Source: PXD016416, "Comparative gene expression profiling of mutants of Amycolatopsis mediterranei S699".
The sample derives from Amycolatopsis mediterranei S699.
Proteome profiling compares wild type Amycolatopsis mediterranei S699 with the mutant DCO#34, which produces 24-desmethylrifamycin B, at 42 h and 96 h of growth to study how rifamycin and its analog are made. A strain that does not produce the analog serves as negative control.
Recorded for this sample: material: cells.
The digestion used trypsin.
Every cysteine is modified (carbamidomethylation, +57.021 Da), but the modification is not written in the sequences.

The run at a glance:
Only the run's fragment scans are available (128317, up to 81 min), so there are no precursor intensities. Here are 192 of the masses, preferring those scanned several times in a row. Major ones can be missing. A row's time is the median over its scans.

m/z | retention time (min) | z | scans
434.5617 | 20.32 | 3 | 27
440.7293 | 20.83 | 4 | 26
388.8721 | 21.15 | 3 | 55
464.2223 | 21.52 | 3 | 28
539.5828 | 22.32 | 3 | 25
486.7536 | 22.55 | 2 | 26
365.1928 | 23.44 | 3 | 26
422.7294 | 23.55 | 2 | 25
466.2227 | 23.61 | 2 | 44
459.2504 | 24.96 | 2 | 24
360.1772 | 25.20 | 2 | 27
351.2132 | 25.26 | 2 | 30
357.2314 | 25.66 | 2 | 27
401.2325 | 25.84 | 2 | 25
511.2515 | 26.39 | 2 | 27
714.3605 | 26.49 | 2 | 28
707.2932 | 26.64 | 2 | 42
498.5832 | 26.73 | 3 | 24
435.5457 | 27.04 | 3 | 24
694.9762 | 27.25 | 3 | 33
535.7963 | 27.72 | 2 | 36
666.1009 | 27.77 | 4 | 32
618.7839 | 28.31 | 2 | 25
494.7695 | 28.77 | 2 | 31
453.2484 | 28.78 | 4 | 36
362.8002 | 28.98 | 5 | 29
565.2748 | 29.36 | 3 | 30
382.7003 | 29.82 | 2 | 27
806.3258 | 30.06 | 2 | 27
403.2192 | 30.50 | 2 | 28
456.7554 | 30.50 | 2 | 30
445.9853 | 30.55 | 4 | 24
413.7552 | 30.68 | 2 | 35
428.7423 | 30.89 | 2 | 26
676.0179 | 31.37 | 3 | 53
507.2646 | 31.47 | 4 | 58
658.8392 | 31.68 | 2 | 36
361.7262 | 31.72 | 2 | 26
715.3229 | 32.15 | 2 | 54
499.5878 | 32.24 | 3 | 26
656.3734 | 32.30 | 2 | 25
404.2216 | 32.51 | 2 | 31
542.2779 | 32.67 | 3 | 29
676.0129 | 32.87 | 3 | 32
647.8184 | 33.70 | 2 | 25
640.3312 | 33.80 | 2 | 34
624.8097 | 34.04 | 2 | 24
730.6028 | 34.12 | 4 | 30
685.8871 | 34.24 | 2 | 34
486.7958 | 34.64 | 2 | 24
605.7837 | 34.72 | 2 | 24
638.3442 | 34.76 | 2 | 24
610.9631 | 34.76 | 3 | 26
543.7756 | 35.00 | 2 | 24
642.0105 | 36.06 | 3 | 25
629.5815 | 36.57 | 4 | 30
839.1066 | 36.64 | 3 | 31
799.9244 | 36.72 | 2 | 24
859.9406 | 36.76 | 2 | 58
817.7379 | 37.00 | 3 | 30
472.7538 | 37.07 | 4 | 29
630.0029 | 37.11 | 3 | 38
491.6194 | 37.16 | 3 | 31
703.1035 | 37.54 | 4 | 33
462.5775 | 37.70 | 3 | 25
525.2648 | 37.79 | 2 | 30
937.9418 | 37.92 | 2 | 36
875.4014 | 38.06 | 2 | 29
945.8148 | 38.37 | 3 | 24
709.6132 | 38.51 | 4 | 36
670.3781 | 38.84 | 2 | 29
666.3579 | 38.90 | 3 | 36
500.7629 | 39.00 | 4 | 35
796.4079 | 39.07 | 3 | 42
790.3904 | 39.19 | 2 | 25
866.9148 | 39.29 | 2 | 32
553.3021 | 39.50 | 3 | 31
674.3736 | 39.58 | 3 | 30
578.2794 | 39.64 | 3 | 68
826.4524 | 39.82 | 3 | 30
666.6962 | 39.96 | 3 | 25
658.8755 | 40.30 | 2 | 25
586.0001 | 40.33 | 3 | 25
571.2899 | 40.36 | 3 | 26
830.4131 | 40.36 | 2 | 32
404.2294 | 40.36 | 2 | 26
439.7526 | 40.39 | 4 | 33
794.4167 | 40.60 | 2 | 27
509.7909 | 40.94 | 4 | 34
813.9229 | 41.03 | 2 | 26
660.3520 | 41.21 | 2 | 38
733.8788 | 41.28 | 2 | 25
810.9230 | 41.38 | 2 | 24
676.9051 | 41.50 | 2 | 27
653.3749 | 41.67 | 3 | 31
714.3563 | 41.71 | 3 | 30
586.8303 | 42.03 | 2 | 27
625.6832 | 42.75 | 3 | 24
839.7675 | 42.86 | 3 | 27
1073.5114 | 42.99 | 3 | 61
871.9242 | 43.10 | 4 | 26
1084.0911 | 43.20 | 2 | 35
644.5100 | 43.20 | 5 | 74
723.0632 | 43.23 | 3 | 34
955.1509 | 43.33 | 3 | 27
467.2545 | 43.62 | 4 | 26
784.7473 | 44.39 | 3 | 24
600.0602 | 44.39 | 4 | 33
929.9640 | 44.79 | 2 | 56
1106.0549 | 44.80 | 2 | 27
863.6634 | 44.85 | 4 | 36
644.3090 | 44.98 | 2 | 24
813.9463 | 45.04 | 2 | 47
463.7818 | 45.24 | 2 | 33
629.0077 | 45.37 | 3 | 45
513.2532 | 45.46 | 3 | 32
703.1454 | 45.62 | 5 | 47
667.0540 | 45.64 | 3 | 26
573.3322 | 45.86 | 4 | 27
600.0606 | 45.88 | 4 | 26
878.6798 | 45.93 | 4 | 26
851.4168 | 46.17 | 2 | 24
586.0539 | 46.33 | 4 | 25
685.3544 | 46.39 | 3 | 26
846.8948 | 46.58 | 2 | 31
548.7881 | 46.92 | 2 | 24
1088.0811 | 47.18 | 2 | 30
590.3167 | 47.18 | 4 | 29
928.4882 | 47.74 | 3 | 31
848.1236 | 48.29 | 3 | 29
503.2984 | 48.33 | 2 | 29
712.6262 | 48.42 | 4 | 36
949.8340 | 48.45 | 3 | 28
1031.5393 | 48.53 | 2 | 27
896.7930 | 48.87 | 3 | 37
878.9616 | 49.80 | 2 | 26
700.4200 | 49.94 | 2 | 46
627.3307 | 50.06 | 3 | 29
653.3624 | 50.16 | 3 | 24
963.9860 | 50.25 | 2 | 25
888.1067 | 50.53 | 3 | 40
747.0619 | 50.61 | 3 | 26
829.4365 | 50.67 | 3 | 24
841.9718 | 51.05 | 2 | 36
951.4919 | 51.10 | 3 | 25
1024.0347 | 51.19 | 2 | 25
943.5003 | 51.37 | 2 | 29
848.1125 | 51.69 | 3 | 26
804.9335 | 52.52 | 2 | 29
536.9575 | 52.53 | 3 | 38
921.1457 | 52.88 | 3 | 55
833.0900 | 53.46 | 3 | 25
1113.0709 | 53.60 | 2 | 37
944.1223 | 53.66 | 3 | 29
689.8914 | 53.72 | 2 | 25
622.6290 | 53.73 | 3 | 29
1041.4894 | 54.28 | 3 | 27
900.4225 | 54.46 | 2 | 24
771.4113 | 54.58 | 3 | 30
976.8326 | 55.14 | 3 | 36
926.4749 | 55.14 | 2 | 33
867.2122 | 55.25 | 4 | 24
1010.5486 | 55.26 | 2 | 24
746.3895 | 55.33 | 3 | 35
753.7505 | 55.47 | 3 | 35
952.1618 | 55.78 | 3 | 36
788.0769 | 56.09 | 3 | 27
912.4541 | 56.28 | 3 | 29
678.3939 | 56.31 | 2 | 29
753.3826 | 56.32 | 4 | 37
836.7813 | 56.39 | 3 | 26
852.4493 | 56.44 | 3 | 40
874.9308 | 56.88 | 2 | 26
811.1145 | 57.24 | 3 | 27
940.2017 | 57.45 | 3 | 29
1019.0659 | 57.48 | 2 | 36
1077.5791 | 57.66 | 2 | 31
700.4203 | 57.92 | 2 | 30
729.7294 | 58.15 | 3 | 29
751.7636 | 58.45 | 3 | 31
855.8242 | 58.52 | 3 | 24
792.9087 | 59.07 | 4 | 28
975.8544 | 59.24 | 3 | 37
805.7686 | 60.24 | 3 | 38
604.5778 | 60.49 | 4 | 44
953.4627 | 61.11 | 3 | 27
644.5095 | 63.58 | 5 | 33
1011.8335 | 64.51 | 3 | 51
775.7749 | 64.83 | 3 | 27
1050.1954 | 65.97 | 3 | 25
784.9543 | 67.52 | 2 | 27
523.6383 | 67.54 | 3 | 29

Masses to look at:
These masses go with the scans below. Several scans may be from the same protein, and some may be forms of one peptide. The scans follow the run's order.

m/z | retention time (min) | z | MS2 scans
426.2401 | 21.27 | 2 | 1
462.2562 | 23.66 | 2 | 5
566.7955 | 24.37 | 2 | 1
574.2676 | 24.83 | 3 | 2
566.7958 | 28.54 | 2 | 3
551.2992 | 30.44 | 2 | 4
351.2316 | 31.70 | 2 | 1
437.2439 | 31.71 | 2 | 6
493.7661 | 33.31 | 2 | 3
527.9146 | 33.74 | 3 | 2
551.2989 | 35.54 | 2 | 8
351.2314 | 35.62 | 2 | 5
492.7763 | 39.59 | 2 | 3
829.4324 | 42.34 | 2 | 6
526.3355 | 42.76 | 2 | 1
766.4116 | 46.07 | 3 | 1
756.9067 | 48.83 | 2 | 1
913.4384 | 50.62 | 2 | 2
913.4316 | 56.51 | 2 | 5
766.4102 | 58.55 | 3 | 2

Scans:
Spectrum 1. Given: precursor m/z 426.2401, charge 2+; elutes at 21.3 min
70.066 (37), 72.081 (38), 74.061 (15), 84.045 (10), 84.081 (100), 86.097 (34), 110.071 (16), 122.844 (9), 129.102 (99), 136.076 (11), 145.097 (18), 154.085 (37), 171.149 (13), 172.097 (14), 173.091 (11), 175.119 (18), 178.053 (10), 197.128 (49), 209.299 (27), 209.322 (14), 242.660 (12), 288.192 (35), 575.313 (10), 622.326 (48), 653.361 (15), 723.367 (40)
Ion assignments: y1 +R = 175.119 | y6 = 622.326 | y7 +T = 723.367 | Imm-T = 74.061 | Imm-K-NH3 = 84.081
Call: KTFAAASR (90%)
Source protein: Glutamine-dependent NAD(+) synthetase (nadE, A0A9R0NS99)

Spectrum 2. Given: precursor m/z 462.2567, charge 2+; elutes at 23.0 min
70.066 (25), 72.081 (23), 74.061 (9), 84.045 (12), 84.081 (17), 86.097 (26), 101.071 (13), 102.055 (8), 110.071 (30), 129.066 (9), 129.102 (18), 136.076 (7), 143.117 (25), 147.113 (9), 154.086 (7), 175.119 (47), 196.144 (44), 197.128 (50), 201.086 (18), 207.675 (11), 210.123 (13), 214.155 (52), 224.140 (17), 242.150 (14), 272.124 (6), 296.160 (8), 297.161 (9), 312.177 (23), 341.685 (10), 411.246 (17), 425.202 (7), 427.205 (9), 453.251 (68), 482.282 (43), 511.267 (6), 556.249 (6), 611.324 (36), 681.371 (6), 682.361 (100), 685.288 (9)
Ion assignments: y1 +R = 175.119 | y2 +H = 312.177 | y3 +V = 411.246 | y4 +A = 482.282 | y5 +E = 611.324 | y6 +A = 682.361 | y6²⁺ = 341.685 | b2 +QI = 242.150 | y5-H2O²⁺ = 297.161 | b2-H2O = 224.140 | b3-NH3 = 296.160 | b4-NH3 = 425.202 | a1 = 101.071 | a2 = 214.155 | p-H2O²⁺ = 453.251 | int(AE) = 201.086 | int(AEA) = 272.124 | Imm-V = 72.081 | Imm-E-H2O = 84.045 | Imm-L/I = 86.097 | Imm-E = 102.055 | Imm-H = 110.071
Call: QIAEAVHR (99%)
Source protein: MoxR-like ATPase (RAM_09470, A0A9R0NTK1)

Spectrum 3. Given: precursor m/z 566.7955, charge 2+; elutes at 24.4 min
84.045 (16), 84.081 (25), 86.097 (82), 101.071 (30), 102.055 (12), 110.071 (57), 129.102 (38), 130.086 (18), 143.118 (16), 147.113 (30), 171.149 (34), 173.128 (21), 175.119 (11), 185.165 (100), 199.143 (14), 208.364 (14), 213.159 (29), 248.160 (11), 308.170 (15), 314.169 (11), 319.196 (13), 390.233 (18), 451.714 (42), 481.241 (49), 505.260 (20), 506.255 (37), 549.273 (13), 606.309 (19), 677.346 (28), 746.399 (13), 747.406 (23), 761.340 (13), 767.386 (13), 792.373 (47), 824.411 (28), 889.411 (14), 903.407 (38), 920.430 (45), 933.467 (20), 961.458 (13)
Ion assignments: y1 +K = 147.113 | y2 +T = 248.160 | y3 +A = 319.196 | y4 +A = 390.233 | y5 +D = 505.260 | y6 +T = 606.309 | y7 +A = 677.346 | y8 +D = 792.373 | y9 +Q = 920.430 | b2 +IV = 213.159 | y1-H2O = 129.102 | y1-NH3 = 130.086 | y9-NH3 = 903.407 | y9-H2O²⁺ = 451.714 | a2 = 185.165 | Imm-Q-NH3 = 84.045 | Imm-K-NH3 = 84.081 | Imm-L/I = 86.097 | Imm-Q = 101.071
Call: IVQDATDAATK (99%)
Source protein: GAF domain-containing serine/threonine phosphatase (RAM_30210, A0A9R0P1C2)

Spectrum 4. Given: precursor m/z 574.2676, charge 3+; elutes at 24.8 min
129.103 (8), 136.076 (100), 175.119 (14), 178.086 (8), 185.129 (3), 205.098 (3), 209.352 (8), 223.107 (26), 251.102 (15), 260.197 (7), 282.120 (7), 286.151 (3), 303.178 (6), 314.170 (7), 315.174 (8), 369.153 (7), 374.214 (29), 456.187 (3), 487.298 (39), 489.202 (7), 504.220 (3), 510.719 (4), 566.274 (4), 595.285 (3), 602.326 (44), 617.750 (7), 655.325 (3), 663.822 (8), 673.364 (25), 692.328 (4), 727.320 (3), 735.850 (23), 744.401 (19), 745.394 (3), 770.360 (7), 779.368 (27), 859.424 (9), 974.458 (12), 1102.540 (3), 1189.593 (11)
Ion assignments: y1 +R = 175.119 | y2 +Q = 303.178 | y3 +A = 374.214 | y4 +L = 487.298 | y5 +D = 602.326 | y6 +A = 673.364 | y7 +A = 744.401 | y8 +D = 859.424 | y9 +D = 974.458 | y10 +K = 1102.540 | y11 +S = 1189.593 | y11²⁺ = 595.285 | y12²⁺ +H = 663.822 | y13²⁺ +G = 692.328 | y14²⁺ +S = 735.850 | y15²⁺ +S = 779.368 | b2 +YS = 251.102 | b9²⁺ = 489.202 | b12²⁺ +AAD = 617.750 | y2-NH3 = 286.151 | y15-H2O²⁺ = 770.360 | a2 = 223.107 | int(LA) = 185.129 | int(SGH) = 282.120 | int(SSGH) = 369.153 | Imm-Y = 136.076
Call: YSSGHSKDDAADLAQR (99%)
Source protein: Glutamine-dependent NAD(+) synthetase (nadE, A0A9R0NS99)

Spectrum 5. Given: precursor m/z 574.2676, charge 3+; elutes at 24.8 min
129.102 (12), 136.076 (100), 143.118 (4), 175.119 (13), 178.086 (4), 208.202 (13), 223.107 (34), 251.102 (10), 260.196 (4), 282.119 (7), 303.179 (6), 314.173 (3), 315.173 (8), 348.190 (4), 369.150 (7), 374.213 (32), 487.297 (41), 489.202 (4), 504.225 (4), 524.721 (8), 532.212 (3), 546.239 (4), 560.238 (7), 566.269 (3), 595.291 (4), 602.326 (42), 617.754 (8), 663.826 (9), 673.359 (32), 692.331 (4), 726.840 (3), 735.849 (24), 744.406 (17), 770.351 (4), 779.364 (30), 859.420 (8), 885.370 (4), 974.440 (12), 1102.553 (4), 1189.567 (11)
The same precursor as scan 4 and at about the same time. The peaks in common include scan 4's y9, y10, y11, y11²⁺, y12²⁺, y13²⁺, y14²⁺ and y15²⁺.
Ion assignments: y1 +R = 175.119 | y2 +Q = 303.179 | y3 +A = 374.213 | y4 +L = 487.297 | y5 +D = 602.326 | y6 +A = 673.359 | y7 +A = 744.406 | y8 +D = 859.420 | y9 +D = 974.440 | y10 +K = 1102.553 | y11 +S = 1189.567 | y11²⁺ = 595.291 | y12²⁺ +H = 663.826 | y13²⁺ +G = 692.331 | y14²⁺ +S = 735.849 | y15²⁺ +S = 779.364 | b2 +YS = 251.102 | b5 +SGH = 532.212 | b9²⁺ = 489.202 | b10²⁺ +A = 524.721 | b11²⁺ +A = 560.238 | b12²⁺ +D = 617.754 | y14-H2O²⁺ = 726.840 | y15-H2O²⁺ = 770.351 | a2 = 223.107 | int(SGH) = 282.119 | int(SSGH) = 369.150 | Imm-Y = 136.076
Call: YSSGHSKDDAADLAQR (99%)
Source protein: Glutamine-dependent NAD(+) synthetase (nadE, A0A9R0NS99)

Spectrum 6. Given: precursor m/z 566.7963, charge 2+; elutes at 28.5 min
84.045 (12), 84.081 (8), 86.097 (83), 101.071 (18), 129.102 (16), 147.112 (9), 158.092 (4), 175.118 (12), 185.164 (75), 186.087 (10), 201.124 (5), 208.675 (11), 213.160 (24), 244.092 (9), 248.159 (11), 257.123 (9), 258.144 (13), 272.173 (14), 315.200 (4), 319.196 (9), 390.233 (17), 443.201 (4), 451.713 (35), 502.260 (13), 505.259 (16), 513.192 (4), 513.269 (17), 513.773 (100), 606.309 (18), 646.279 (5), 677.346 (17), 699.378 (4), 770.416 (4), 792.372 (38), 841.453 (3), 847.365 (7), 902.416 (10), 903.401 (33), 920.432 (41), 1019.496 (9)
The same precursor as scan 3, but 4 min later. Recurring here: that scan's y2, y3, y4, y5, y6, y7, y8 and y9.
Ion assignments: y1 +K = 147.112 | y2 +T = 248.159 | y3 +A = 319.196 | y4 +A = 390.233 | y5 +D = 505.259 | y6 +T = 606.309 | y7 +A = 677.346 | y8 +D = 792.372 | y9 +Q = 920.432 | y10 +V = 1019.496 | b2 +IV = 213.160 | y1-H2O = 129.102 | y9-H2O = 902.416 | y9-NH3 = 903.401 | y9-H2O²⁺ = 451.713 | a2 = 185.164 | int(QD) = 244.092 | Imm-Q-NH3 = 84.045 | Imm-K-NH3 = 84.081 | Imm-L/I = 86.097 | Imm-Q = 101.071
Call: IVQDATDAATK (99%)
Source protein: GAF domain-containing serine/threonine phosphatase (RAM_30210, A0A9R0P1C2)

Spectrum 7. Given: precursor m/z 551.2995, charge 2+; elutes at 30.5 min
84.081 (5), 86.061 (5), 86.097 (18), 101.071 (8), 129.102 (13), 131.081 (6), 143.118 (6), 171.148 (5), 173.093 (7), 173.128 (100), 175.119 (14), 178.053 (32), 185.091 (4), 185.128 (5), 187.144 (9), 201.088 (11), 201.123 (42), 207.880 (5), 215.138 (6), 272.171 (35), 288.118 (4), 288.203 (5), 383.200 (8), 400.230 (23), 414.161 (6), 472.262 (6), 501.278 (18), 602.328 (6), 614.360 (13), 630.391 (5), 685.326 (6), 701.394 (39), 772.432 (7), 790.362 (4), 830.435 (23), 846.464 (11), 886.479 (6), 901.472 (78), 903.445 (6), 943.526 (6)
Ion assignments: y1 +R = 175.119 | y4 +PGA = 400.230 | y5 +T = 501.278 | y6 +L = 614.360 | y7 +S = 701.394 | y8 +E = 830.435 | y9 +A = 901.472 | b2 +TV = 201.123 | y4-NH3 = 383.200 | a2 = 173.128 | int(AE-CO) = 173.093 | int(LT-CO) = 187.144 | int(AE) = 201.088 | int(LT) = 215.138 | int(AES) = 288.118 | Imm-L/I = 86.097
Call: TVAESLTPGAR (99%)
Source protein: Coenzyme F420-dependent N5,N10-methenyltetrahydromethanopterin reductase (RAM_40880, A0A9R0P5E0)

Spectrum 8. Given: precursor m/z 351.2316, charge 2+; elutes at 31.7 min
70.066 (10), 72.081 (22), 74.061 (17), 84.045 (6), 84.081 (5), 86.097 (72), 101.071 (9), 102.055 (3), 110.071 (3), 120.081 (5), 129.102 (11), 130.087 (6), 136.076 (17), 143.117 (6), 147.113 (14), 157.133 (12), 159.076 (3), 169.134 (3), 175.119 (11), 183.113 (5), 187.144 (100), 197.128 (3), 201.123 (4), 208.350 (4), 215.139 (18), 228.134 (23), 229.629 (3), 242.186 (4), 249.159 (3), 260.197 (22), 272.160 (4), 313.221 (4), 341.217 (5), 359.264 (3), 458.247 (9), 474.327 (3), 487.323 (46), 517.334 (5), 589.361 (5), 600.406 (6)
Ion assignments: y1 +K = 147.113 | y2 +L = 260.197 | y3 +V = 359.264 | y5 +GA = 487.323 | y6 +L = 600.406 | b2 +TL = 215.139 | b3 +G = 272.160 | y1-H2O = 129.102 | y1-NH3 = 130.087 | y2-H2O = 242.186 | b2-H2O = 197.128 | a1 = 74.061 | a2 = 187.144 | int(GAV) = 228.134 | int(LGAV) = 341.217 | Imm-V = 72.081 | Imm-K-NH3 = 84.081 | Imm-L/I = 86.097
Call: TLGAVLK (99%)
Source protein: MoxR-like ATPase (RAM_09470, A0A9R0NTK1)

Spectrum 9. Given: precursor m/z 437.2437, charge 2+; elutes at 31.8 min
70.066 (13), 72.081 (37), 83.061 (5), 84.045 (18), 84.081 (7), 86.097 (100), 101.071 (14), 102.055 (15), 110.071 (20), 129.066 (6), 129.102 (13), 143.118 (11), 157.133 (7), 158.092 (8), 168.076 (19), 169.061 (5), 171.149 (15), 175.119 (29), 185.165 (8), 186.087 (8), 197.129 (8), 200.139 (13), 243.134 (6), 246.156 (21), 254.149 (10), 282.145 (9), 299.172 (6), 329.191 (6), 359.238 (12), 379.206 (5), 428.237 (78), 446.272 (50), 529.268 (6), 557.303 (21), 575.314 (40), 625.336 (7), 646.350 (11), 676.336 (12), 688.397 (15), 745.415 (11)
Ion assignments: y1 +R = 175.119 | y2 +A = 246.156 | y3 +L = 359.238 | y4 +S = 446.272 | y5 +E = 575.314 | y6 +L = 688.397 | y7 +G = 745.415 | b2 +QG = 186.087 | b3 +L = 299.172 | y5-H2O = 557.303 | b2-H2O = 168.076 | b2-NH3 = 169.061 | b3-NH3 = 282.145 | a1 = 101.071 | a2 = 158.092 | p-H2O²⁺ = 428.237 | int(LE) = 243.134 | Imm-E-H2O = 84.045 | Imm-L/I = 86.097 | Imm-E = 102.055
Call: QGLESLAR (99%)
Source protein: Glutamine-dependent NAD(+) synthetase (nadE, A0A9R0NS99)

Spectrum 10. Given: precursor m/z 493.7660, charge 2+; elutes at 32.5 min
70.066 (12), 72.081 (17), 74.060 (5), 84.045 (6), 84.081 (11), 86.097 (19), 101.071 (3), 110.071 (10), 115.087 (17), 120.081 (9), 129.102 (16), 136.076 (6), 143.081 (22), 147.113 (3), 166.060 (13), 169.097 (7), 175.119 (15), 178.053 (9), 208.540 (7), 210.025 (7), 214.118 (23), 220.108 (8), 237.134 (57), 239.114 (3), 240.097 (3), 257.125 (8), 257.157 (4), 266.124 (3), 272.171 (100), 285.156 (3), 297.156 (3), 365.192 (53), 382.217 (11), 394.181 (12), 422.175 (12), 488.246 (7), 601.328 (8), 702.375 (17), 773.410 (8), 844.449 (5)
Ion assignments: y1 +R = 175.119 | y2 +P = 272.171 | y4 +TD = 488.246 | y5 +L = 601.328 | y6 +T = 702.375 | y7 +A = 773.410 | y8 +A = 844.449 | b2 +AA = 143.081 | b3 +A = 214.118 | b4 +A = 285.156 | a2 = 115.087 | Imm-P = 70.066 | Imm-T = 74.060 | Imm-L/I = 86.097
Call: AAAATLTDPR (99%)
Source protein: Methyltransferase type 12 domain-containing protein (RAM_06280, A0A9R0U6N3)

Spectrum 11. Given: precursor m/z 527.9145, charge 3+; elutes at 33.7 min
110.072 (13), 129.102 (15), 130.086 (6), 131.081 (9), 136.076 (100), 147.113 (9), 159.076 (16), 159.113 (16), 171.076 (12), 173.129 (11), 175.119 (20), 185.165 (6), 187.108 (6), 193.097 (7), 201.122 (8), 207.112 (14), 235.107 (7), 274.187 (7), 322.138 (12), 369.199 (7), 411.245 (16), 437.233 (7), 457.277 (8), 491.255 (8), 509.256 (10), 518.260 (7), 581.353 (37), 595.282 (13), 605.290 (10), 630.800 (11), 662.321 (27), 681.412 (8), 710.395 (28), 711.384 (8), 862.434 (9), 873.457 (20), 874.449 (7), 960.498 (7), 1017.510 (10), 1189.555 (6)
Ion assignments: y1 +R = 175.119 | y2 +V = 274.187 | y3 +H = 411.245 | y5 +GL = 581.353 | y6 +E = 710.395 | y7 +Y = 873.457 | y7²⁺ = 437.233 | y8 +S = 960.498 | y9 +G = 1017.510 | y9²⁺ = 509.256 | y11 +GD = 1189.555 | y11²⁺ = 595.282 | y12²⁺ +A = 630.800 | b2 +TG = 159.076 | b3 +Y = 322.138 | a2 = 131.081 | int(YA-CO) = 207.112 | int(YA) = 235.107 | Imm-H = 110.072 | Imm-Y = 136.076
Call: TGYAGDGSYEGLHVR (99%)
Source protein: Glutamine-dependent NAD(+) synthetase (nadE, A0A9R0NS99)

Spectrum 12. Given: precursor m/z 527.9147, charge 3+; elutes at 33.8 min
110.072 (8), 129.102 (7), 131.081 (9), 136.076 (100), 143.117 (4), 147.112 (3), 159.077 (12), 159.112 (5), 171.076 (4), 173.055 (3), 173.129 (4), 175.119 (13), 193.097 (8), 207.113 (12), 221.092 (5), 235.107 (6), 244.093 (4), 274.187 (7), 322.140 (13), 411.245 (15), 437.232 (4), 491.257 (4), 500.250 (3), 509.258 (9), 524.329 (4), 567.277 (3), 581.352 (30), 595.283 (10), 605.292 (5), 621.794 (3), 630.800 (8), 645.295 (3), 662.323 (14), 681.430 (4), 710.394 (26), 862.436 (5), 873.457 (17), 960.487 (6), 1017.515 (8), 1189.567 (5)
The same precursor as scan 11 and at about the same time. Recurring here: scan 11's y7, y7²⁺, y8, y9, y9²⁺, y11, y11²⁺ and y12²⁺.
Ion assignments: y1 +R = 175.119 | y2 +V = 274.187 | y3 +H = 411.245 | y4 +L = 524.329 | y5 +G = 581.352 | y6 +E = 710.394 | y7 +Y = 873.457 | y7²⁺ = 437.232 | y8 +S = 960.487 | y9 +G = 1017.515 | y9²⁺ = 509.258 | y11 +GD = 1189.567 | y11²⁺ = 595.283 | y12²⁺ +A = 630.800 | b2 +TG = 159.077 | b3 +Y = 322.140 | y9-H2O²⁺ = 500.250 | y12-H2O²⁺ = 621.794 | a2 = 131.081 | int(GD) = 173.055 | int(GY-CO) = 193.097 | int(YA-CO) = 207.113 | int(GY) = 221.092 | int(YA) = 235.107 | int(AGD) = 244.093 | Imm-H = 110.072 | Imm-Y = 136.076
Call: TGYAGDGSYEGLHVR (99%)
Source protein: Glutamine-dependent NAD(+) synthetase (nadE, A0A9R0NS99)

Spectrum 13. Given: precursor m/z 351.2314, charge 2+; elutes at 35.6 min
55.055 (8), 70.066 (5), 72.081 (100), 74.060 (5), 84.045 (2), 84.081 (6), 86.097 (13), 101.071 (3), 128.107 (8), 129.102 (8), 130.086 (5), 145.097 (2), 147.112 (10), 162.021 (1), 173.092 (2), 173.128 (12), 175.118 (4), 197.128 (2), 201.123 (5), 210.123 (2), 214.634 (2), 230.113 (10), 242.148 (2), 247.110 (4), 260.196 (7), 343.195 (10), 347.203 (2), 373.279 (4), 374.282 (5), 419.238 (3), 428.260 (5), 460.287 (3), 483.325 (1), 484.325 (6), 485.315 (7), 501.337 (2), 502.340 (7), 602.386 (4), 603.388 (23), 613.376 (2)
Ion assignments: y1 +K = 147.112 | y2 +L = 260.196 | b4 = 343.195 | y1-H2O = 129.102 | y1-NH3 = 130.086 | b2-H2O = 197.128 | a1 = 74.060 | int(LGA) = 242.148 | Imm-V = 72.081 | Imm-K-NH3 = 84.081 | Imm-L/I = 86.097
Call: TLGAVLK (85%)
Source protein: MoxR-like ATPase (RAM_09470, A0A9R0NTK1)

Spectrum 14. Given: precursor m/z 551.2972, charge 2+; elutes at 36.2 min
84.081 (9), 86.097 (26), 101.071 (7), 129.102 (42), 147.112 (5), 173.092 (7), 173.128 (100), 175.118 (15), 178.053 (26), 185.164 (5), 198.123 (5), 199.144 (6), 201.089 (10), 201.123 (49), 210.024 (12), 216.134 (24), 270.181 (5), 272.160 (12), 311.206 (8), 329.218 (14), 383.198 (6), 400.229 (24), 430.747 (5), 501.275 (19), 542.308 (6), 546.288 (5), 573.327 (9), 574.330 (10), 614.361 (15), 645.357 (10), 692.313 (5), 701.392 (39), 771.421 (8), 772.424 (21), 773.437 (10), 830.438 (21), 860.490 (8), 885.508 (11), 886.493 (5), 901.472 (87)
The same precursor as scan 7, but 6 min later. The peaks in common include scan 7's b2, y1, y4, y5, y6, y7, y8 and y9.
Ion assignments: y1 +R = 175.118 | y4 +PGA = 400.229 | y5 +T = 501.275 | y6 +L = 614.361 | y7 +S = 701.392 | y8 +E = 830.438 | y9 +A = 901.472 | b2 +TV = 201.123 | b3 +A = 272.160 | a2 = 173.128 | int(AE-CO) = 173.092 | int(AE) = 201.089 | Imm-L/I = 86.097
Call: TVAESLTPGAR (99%)
Source protein: Coenzyme F420-dependent N5,N10-methenyltetrahydromethanopterin reductase (RAM_40880, A0A9R0P5E0)

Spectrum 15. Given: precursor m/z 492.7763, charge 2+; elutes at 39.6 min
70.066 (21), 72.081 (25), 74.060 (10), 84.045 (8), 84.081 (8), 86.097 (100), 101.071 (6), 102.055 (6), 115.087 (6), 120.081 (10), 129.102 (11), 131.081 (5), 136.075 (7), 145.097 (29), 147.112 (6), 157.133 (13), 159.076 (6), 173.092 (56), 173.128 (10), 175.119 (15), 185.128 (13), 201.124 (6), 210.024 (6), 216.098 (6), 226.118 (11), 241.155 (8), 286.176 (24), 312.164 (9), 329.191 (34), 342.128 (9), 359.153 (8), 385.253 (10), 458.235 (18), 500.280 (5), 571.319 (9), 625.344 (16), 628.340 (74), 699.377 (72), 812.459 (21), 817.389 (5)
Ion assignments: y1 +R = 175.119 | y3 +PG = 329.191 | y4 +E = 458.235 | y5 +I = 571.319 | y6 +G = 628.340 | y7 +A = 699.377 | y8 +L = 812.459 | b2 +TA = 173.092 | b3 +L = 286.176 | y3-NH3 = 312.164 | a1 = 74.060 | a2 = 145.097 | int(AL-CO) = 157.133 | int(AL) = 185.128 | Imm-P = 70.066 | Imm-E-H2O = 84.045 | Imm-L/I = 86.097 | Imm-E = 102.055
Call: TALAGIEPGR (99%)
Source protein: Coenzyme F420-dependent N5,N10-methenyltetrahydromethanopterin reductase (RAM_40880, A0A9R0P5E0)

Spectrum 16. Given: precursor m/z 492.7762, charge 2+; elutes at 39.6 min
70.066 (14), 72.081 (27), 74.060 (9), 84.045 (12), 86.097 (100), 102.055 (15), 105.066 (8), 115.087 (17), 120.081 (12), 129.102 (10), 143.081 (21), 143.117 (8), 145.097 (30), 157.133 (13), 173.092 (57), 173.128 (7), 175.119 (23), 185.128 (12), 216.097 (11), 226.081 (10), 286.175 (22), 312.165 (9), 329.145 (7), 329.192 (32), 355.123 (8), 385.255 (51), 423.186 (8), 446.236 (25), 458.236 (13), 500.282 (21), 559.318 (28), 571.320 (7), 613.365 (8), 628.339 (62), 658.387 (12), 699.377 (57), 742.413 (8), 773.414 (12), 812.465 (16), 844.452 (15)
The same precursor as scan 15 and at about the same time. The peaks in common include that scan's b3, y1, y3, y4, y5, y6, y7 and y8.
Ion assignments: y1 +R = 175.119 | y3 +PG = 329.192 | y4 +E = 458.236 | y5 +I = 571.320 | y6 +G = 628.339 | y7 +A = 699.377 | y8 +L = 812.465 | b2 +TA = 173.092 | b3 +L = 286.175 | y3-NH3 = 312.165 | a1 = 74.060 | a2 = 145.097 | int(AL-CO) = 157.133 | int(AL) = 185.128 | Imm-P = 70.066 | Imm-E-H2O = 84.045 | Imm-L/I = 86.097 | Imm-E = 102.055
Call: TALAGIEPGR (99%)
Source protein: Coenzyme F420-dependent N5,N10-methenyltetrahydromethanopterin reductase (RAM_40880, A0A9R0P5E0)
Probably mixed in: AAADVLGVDR, charge 2, m/z 493.77; its peaks: b2 = 143.081 | b4 = 329.145 | y4 = 446.236 | y5 = 559.318 | y6 = 658.387 | y7 = 773.414 | y8 = 844.452

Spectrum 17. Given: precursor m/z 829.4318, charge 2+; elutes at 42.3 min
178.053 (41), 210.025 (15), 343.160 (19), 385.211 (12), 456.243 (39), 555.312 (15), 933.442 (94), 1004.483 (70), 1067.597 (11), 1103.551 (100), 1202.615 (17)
Ion assignments: y8 = 933.442 | y9 +A = 1004.483 | y10 +V = 1103.551 | y11 +V = 1202.615 | b4 = 343.160 | b5 +L = 456.243 | b6 +V = 555.312 | int(GVDL) = 385.211
Call: AGVDLVVAPNASPYER (90%)
Source protein: Glutamine-dependent NAD(+) synthetase (nadE, A0A9R0NS99)

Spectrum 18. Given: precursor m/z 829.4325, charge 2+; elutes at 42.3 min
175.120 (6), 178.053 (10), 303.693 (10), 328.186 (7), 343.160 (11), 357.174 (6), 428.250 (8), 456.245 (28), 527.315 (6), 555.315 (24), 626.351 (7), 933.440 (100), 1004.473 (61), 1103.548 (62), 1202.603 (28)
Same precursor as scan 17 and at about the same time. The peaks in common include that scan's b4, b5, b6, y8, y9, y10 and y11.
Ion assignments: y1 +R = 175.120 | y8 = 933.440 | y9 +A = 1004.473 | y10 +V = 1103.548 | y11 +V = 1202.603 | b4 = 343.160 | b5 +L = 456.245 | b6 +V = 555.315 | a5 = 428.250 | a6 = 527.315 | int(VDL) = 328.186
Call: AGVDLVVAPNASPYER (90%)
Source protein: Glutamine-dependent NAD(+) synthetase (nadE, A0A9R0NS99)

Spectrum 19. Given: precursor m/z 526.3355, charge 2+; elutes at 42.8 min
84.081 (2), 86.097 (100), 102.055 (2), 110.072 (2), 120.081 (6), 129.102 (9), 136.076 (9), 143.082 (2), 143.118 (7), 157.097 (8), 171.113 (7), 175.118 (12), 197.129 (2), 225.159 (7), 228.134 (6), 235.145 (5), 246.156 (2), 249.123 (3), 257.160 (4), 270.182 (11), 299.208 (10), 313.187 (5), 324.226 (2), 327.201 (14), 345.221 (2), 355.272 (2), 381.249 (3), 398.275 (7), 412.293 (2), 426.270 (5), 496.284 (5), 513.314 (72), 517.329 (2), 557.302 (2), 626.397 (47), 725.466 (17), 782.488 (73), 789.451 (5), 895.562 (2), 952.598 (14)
Ion assignments: y1 +R = 175.118 | y2 +A = 246.156 | y3 +V = 345.221 | y5 +PA = 513.314 | y5²⁺ = 257.160 | y6 +L = 626.397 | y7 +V = 725.466 | y8 +G = 782.488 | y9 +I = 895.562 | y10 +G = 952.598 | b2 +VG = 157.097 | b3 +I = 270.182 | b4 +G = 327.201 | b5 +V = 426.270 | y5-NH3 = 496.284 | a2 = 129.102 | a4 = 299.208 | a5 = 398.275 | p-H2O²⁺ = 517.329 | int(GI-CO) = 143.118 | int(GI) = 171.113 | int(GIG) = 228.134 | int(VLPA) = 381.249 | Imm-L/I = 86.097
Call: VGIGVLPAVAR (99%)
Source protein: Coenzyme F420-dependent N5,N10-methenyltetrahydromethanopterin reductase (RAM_40880, A0A9R0P5E0)

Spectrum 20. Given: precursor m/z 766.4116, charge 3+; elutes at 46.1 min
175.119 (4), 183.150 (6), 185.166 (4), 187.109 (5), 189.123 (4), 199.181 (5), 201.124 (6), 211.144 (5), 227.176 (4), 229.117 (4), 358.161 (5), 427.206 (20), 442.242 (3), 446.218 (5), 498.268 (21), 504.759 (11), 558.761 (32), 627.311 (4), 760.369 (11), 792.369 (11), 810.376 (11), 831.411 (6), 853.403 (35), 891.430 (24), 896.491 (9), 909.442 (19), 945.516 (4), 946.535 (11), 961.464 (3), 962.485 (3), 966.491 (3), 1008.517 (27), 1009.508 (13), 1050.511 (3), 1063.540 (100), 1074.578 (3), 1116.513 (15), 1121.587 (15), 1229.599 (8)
Ion assignments: y1 +R = 175.119 | y4 +PPE = 498.268 | y5 +E = 627.311 | y7 +PE = 853.403 | y7²⁺ = 427.206 | y8 +L = 966.491 | y9 +P = 1063.540 | b9 = 810.376 | b10 +V = 909.442 | b11 +V = 1008.517 | b11²⁺ = 504.759 | b12 +L = 1121.587 | b9-H2O = 792.369 | b10-H2O = 891.430 | b10-H2O²⁺ = 446.218 | int(LP-CO) = 183.150 | int(SV) = 187.109 | int(LL-CO) = 199.181 | int(LP) = 211.144 | int(LL) = 227.176
Call: ALHEAGSGSVVLLPLPEEPPER (90%)
Source protein: Coenzyme F420-dependent N5,N10-methenyltetrahydromethanopterin reductase (RAM_40880, A0A9R0P5E0)

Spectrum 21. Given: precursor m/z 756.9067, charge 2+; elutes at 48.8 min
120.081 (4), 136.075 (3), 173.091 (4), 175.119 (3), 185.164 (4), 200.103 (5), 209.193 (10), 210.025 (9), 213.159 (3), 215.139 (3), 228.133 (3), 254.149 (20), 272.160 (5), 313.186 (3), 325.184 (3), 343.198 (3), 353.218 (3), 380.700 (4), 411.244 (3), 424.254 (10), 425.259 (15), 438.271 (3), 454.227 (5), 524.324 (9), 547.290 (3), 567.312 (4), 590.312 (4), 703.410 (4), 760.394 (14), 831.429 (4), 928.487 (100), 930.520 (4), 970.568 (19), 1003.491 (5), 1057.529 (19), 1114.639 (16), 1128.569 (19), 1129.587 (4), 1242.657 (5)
Ion assignments: y1 +R = 175.119 | y6 = 760.394 | y7 +A = 831.429 | y8 +P = 928.487 | y9 +E = 1057.529 | y10 +A = 1128.569 | b3 +GTI = 272.160 | b3-H2O = 254.149 | b5-H2O = 438.271 | b6-H2O = 567.312 | int(TI) = 215.139 | Imm-Y = 136.075
Call: GTILAEPAPPEYVR (99%)
Source protein: Coenzyme F420-dependent N5,N10-methenyltetrahydromethanopterin reductase (RAM_40880, A0A9R0P5E0)

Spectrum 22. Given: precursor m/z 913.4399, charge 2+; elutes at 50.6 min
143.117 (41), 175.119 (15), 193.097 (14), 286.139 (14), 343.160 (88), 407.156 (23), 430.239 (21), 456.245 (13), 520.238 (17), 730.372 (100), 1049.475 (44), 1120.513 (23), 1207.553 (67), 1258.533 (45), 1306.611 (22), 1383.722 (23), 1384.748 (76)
Ion assignments: y1 +R = 175.119 | y6 = 730.372 | y9 +GFD = 1049.475 | y10 +A = 1120.513 | y11 +S = 1207.553 | y12 +V = 1306.611 | b4 = 407.156 | b5 +L = 520.238 | a2 = 193.097
Call: GYADLVSAGFDPETIDR (90%)
Source protein: Glutamine-dependent NAD(+) synthetase (nadE, A0A9R0NS99)

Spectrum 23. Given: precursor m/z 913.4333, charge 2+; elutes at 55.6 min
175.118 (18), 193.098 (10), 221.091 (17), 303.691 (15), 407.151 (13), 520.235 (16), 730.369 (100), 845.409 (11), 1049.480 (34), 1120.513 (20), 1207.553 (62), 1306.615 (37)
The same precursor as scan 22, but 5 min later. The peaks in common include that scan's b4, b5, y1, y6, y9, y10, y11 and y12.
Ion assignments: y1 +R = 175.118 | y6 = 730.369 | y9 +GFD = 1049.480 | y10 +A = 1120.513 | y11 +S = 1207.553 | y12 +V = 1306.615 | b2 +GY = 221.091 | b4 +AD = 407.151 | b5 +L = 520.235 | a2 = 193.098
Call: GYADLVSAGFDPETIDR (99%)
Source protein: Glutamine-dependent NAD(+) synthetase (nadE, A0A9R0NS99)

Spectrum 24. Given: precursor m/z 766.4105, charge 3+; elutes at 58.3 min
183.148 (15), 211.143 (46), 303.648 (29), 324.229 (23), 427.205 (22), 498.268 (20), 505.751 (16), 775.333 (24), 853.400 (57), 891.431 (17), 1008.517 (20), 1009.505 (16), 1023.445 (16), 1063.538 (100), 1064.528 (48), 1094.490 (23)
The same precursor as scan 20, but 12 min later. The peaks in common include that scan's b11, y4, y7, y7²⁺ and y9.
Ion assignments: y4 = 498.268 | y7 +PEE = 853.400 | y7²⁺ = 427.205 | y9 +PL = 1063.538 | b11 = 1008.517 | b10-H2O = 891.431 | int(LP-CO) = 183.148 | int(LP) = 211.143 | int(LLP) = 324.229
Call: ALHEAGSGSVVLLPLPEEPPER (60%)
Source protein: Coenzyme F420-dependent N5,N10-methenyltetrahydromethanopterin reductase (RAM_40880, A0A9R0P5E0), if the peptide is right

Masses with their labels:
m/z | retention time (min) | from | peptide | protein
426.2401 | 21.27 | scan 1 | KTFAAASR | nadE
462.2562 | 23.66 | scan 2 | QIAEAVHR | MoxR-like ATPase (A0A9R0NTK1)
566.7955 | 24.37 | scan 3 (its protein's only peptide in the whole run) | IVQDATDAATK | GAF domain-containing serine/threonine phosphatase (A0A9R0P1C2) (rests on one peptide)
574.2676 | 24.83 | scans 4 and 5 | YSSGHSKDDAADLAQR | nadE
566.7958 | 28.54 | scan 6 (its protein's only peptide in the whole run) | IVQDATDAATK | GAF domain-containing serine/threonine phosphatase (A0A9R0P1C2) (rests on one peptide)
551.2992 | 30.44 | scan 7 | TVAESLTPGAR | Coenzyme F420-dependent N5,N10-methenyltetrahydromethanopterin reductase (A0A9R0P5E0)
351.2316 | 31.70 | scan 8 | TLGAVLK | MoxR-like ATPase (A0A9R0NTK1)
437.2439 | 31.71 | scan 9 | QGLESLAR | nadE
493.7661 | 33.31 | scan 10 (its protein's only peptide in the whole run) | AAAATLTDPR | Methyltransferase type 12 domain-containing protein (A0A9R0U6N3) (rests on one peptide)
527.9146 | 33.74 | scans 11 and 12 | TGYAGDGSYEGLHVR | nadE
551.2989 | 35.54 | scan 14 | TVAESLTPGAR | Coenzyme F420-dependent N5,N10-methenyltetrahydromethanopterin reductase (A0A9R0P5E0)
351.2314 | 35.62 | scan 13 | TLGAVLK | MoxR-like ATPase (A0A9R0NTK1)
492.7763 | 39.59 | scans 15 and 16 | TALAGIEPGR | Coenzyme F420-dependent N5,N10-methenyltetrahydromethanopterin reductase (A0A9R0P5E0)
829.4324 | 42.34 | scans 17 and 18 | AGVDLVVAPNASPYER | nadE
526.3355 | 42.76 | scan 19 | VGIGVLPAVAR | Coenzyme F420-dependent N5,N10-methenyltetrahydromethanopterin reductase (A0A9R0P5E0)
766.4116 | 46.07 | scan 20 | ALHEAGSGSVVLLPLPEEPPER | Coenzyme F420-dependent N5,N10-methenyltetrahydromethanopterin reductase (A0A9R0P5E0)
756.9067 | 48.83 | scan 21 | GTILAEPAPPEYVR | Coenzyme F420-dependent N5,N10-methenyltetrahydromethanopterin reductase (A0A9R0P5E0)
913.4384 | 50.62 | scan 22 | GYADLVSAGFDPETIDR | nadE
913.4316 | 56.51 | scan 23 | GYADLVSAGFDPETIDR | nadE
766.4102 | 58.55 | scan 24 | ALHEAGSGSVVLLPLPEEPPER (uncertain) | Coenzyme F420-dependent N5,N10-methenyltetrahydromethanopterin reductase (A0A9R0P5E0), if the peptide is right

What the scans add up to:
- Scans 1, 4, 5, 9, 11, 12, 17, 18, 22 and 23: 6 peptides of Glutamine-dependent NAD(+) synthetase (nadE, A0A9R0NS99). These scans cover residues 59-74, 168-183, 252-266, 351-366 and 514-530 of its 573 residues.
- Scans 2, 8 and 13: 2 peptides of MoxR-like ATPase (RAM_09470, A0A9R0NTK1). These scans cover residues 221-228 and 266-272 of its 289 residues.
- Scans 7, 14, 15, 16, 19, 20 and 21: 5 peptides of Coenzyme F420-dependent N5,N10-methenyltetrahydromethanopterin reductase (RAM_40880, A0A9R0P5E0). These scans cover residues 63-73, 178-201, 229-239 and 291-312 of its 326 residues. Scan 24 may belong here too.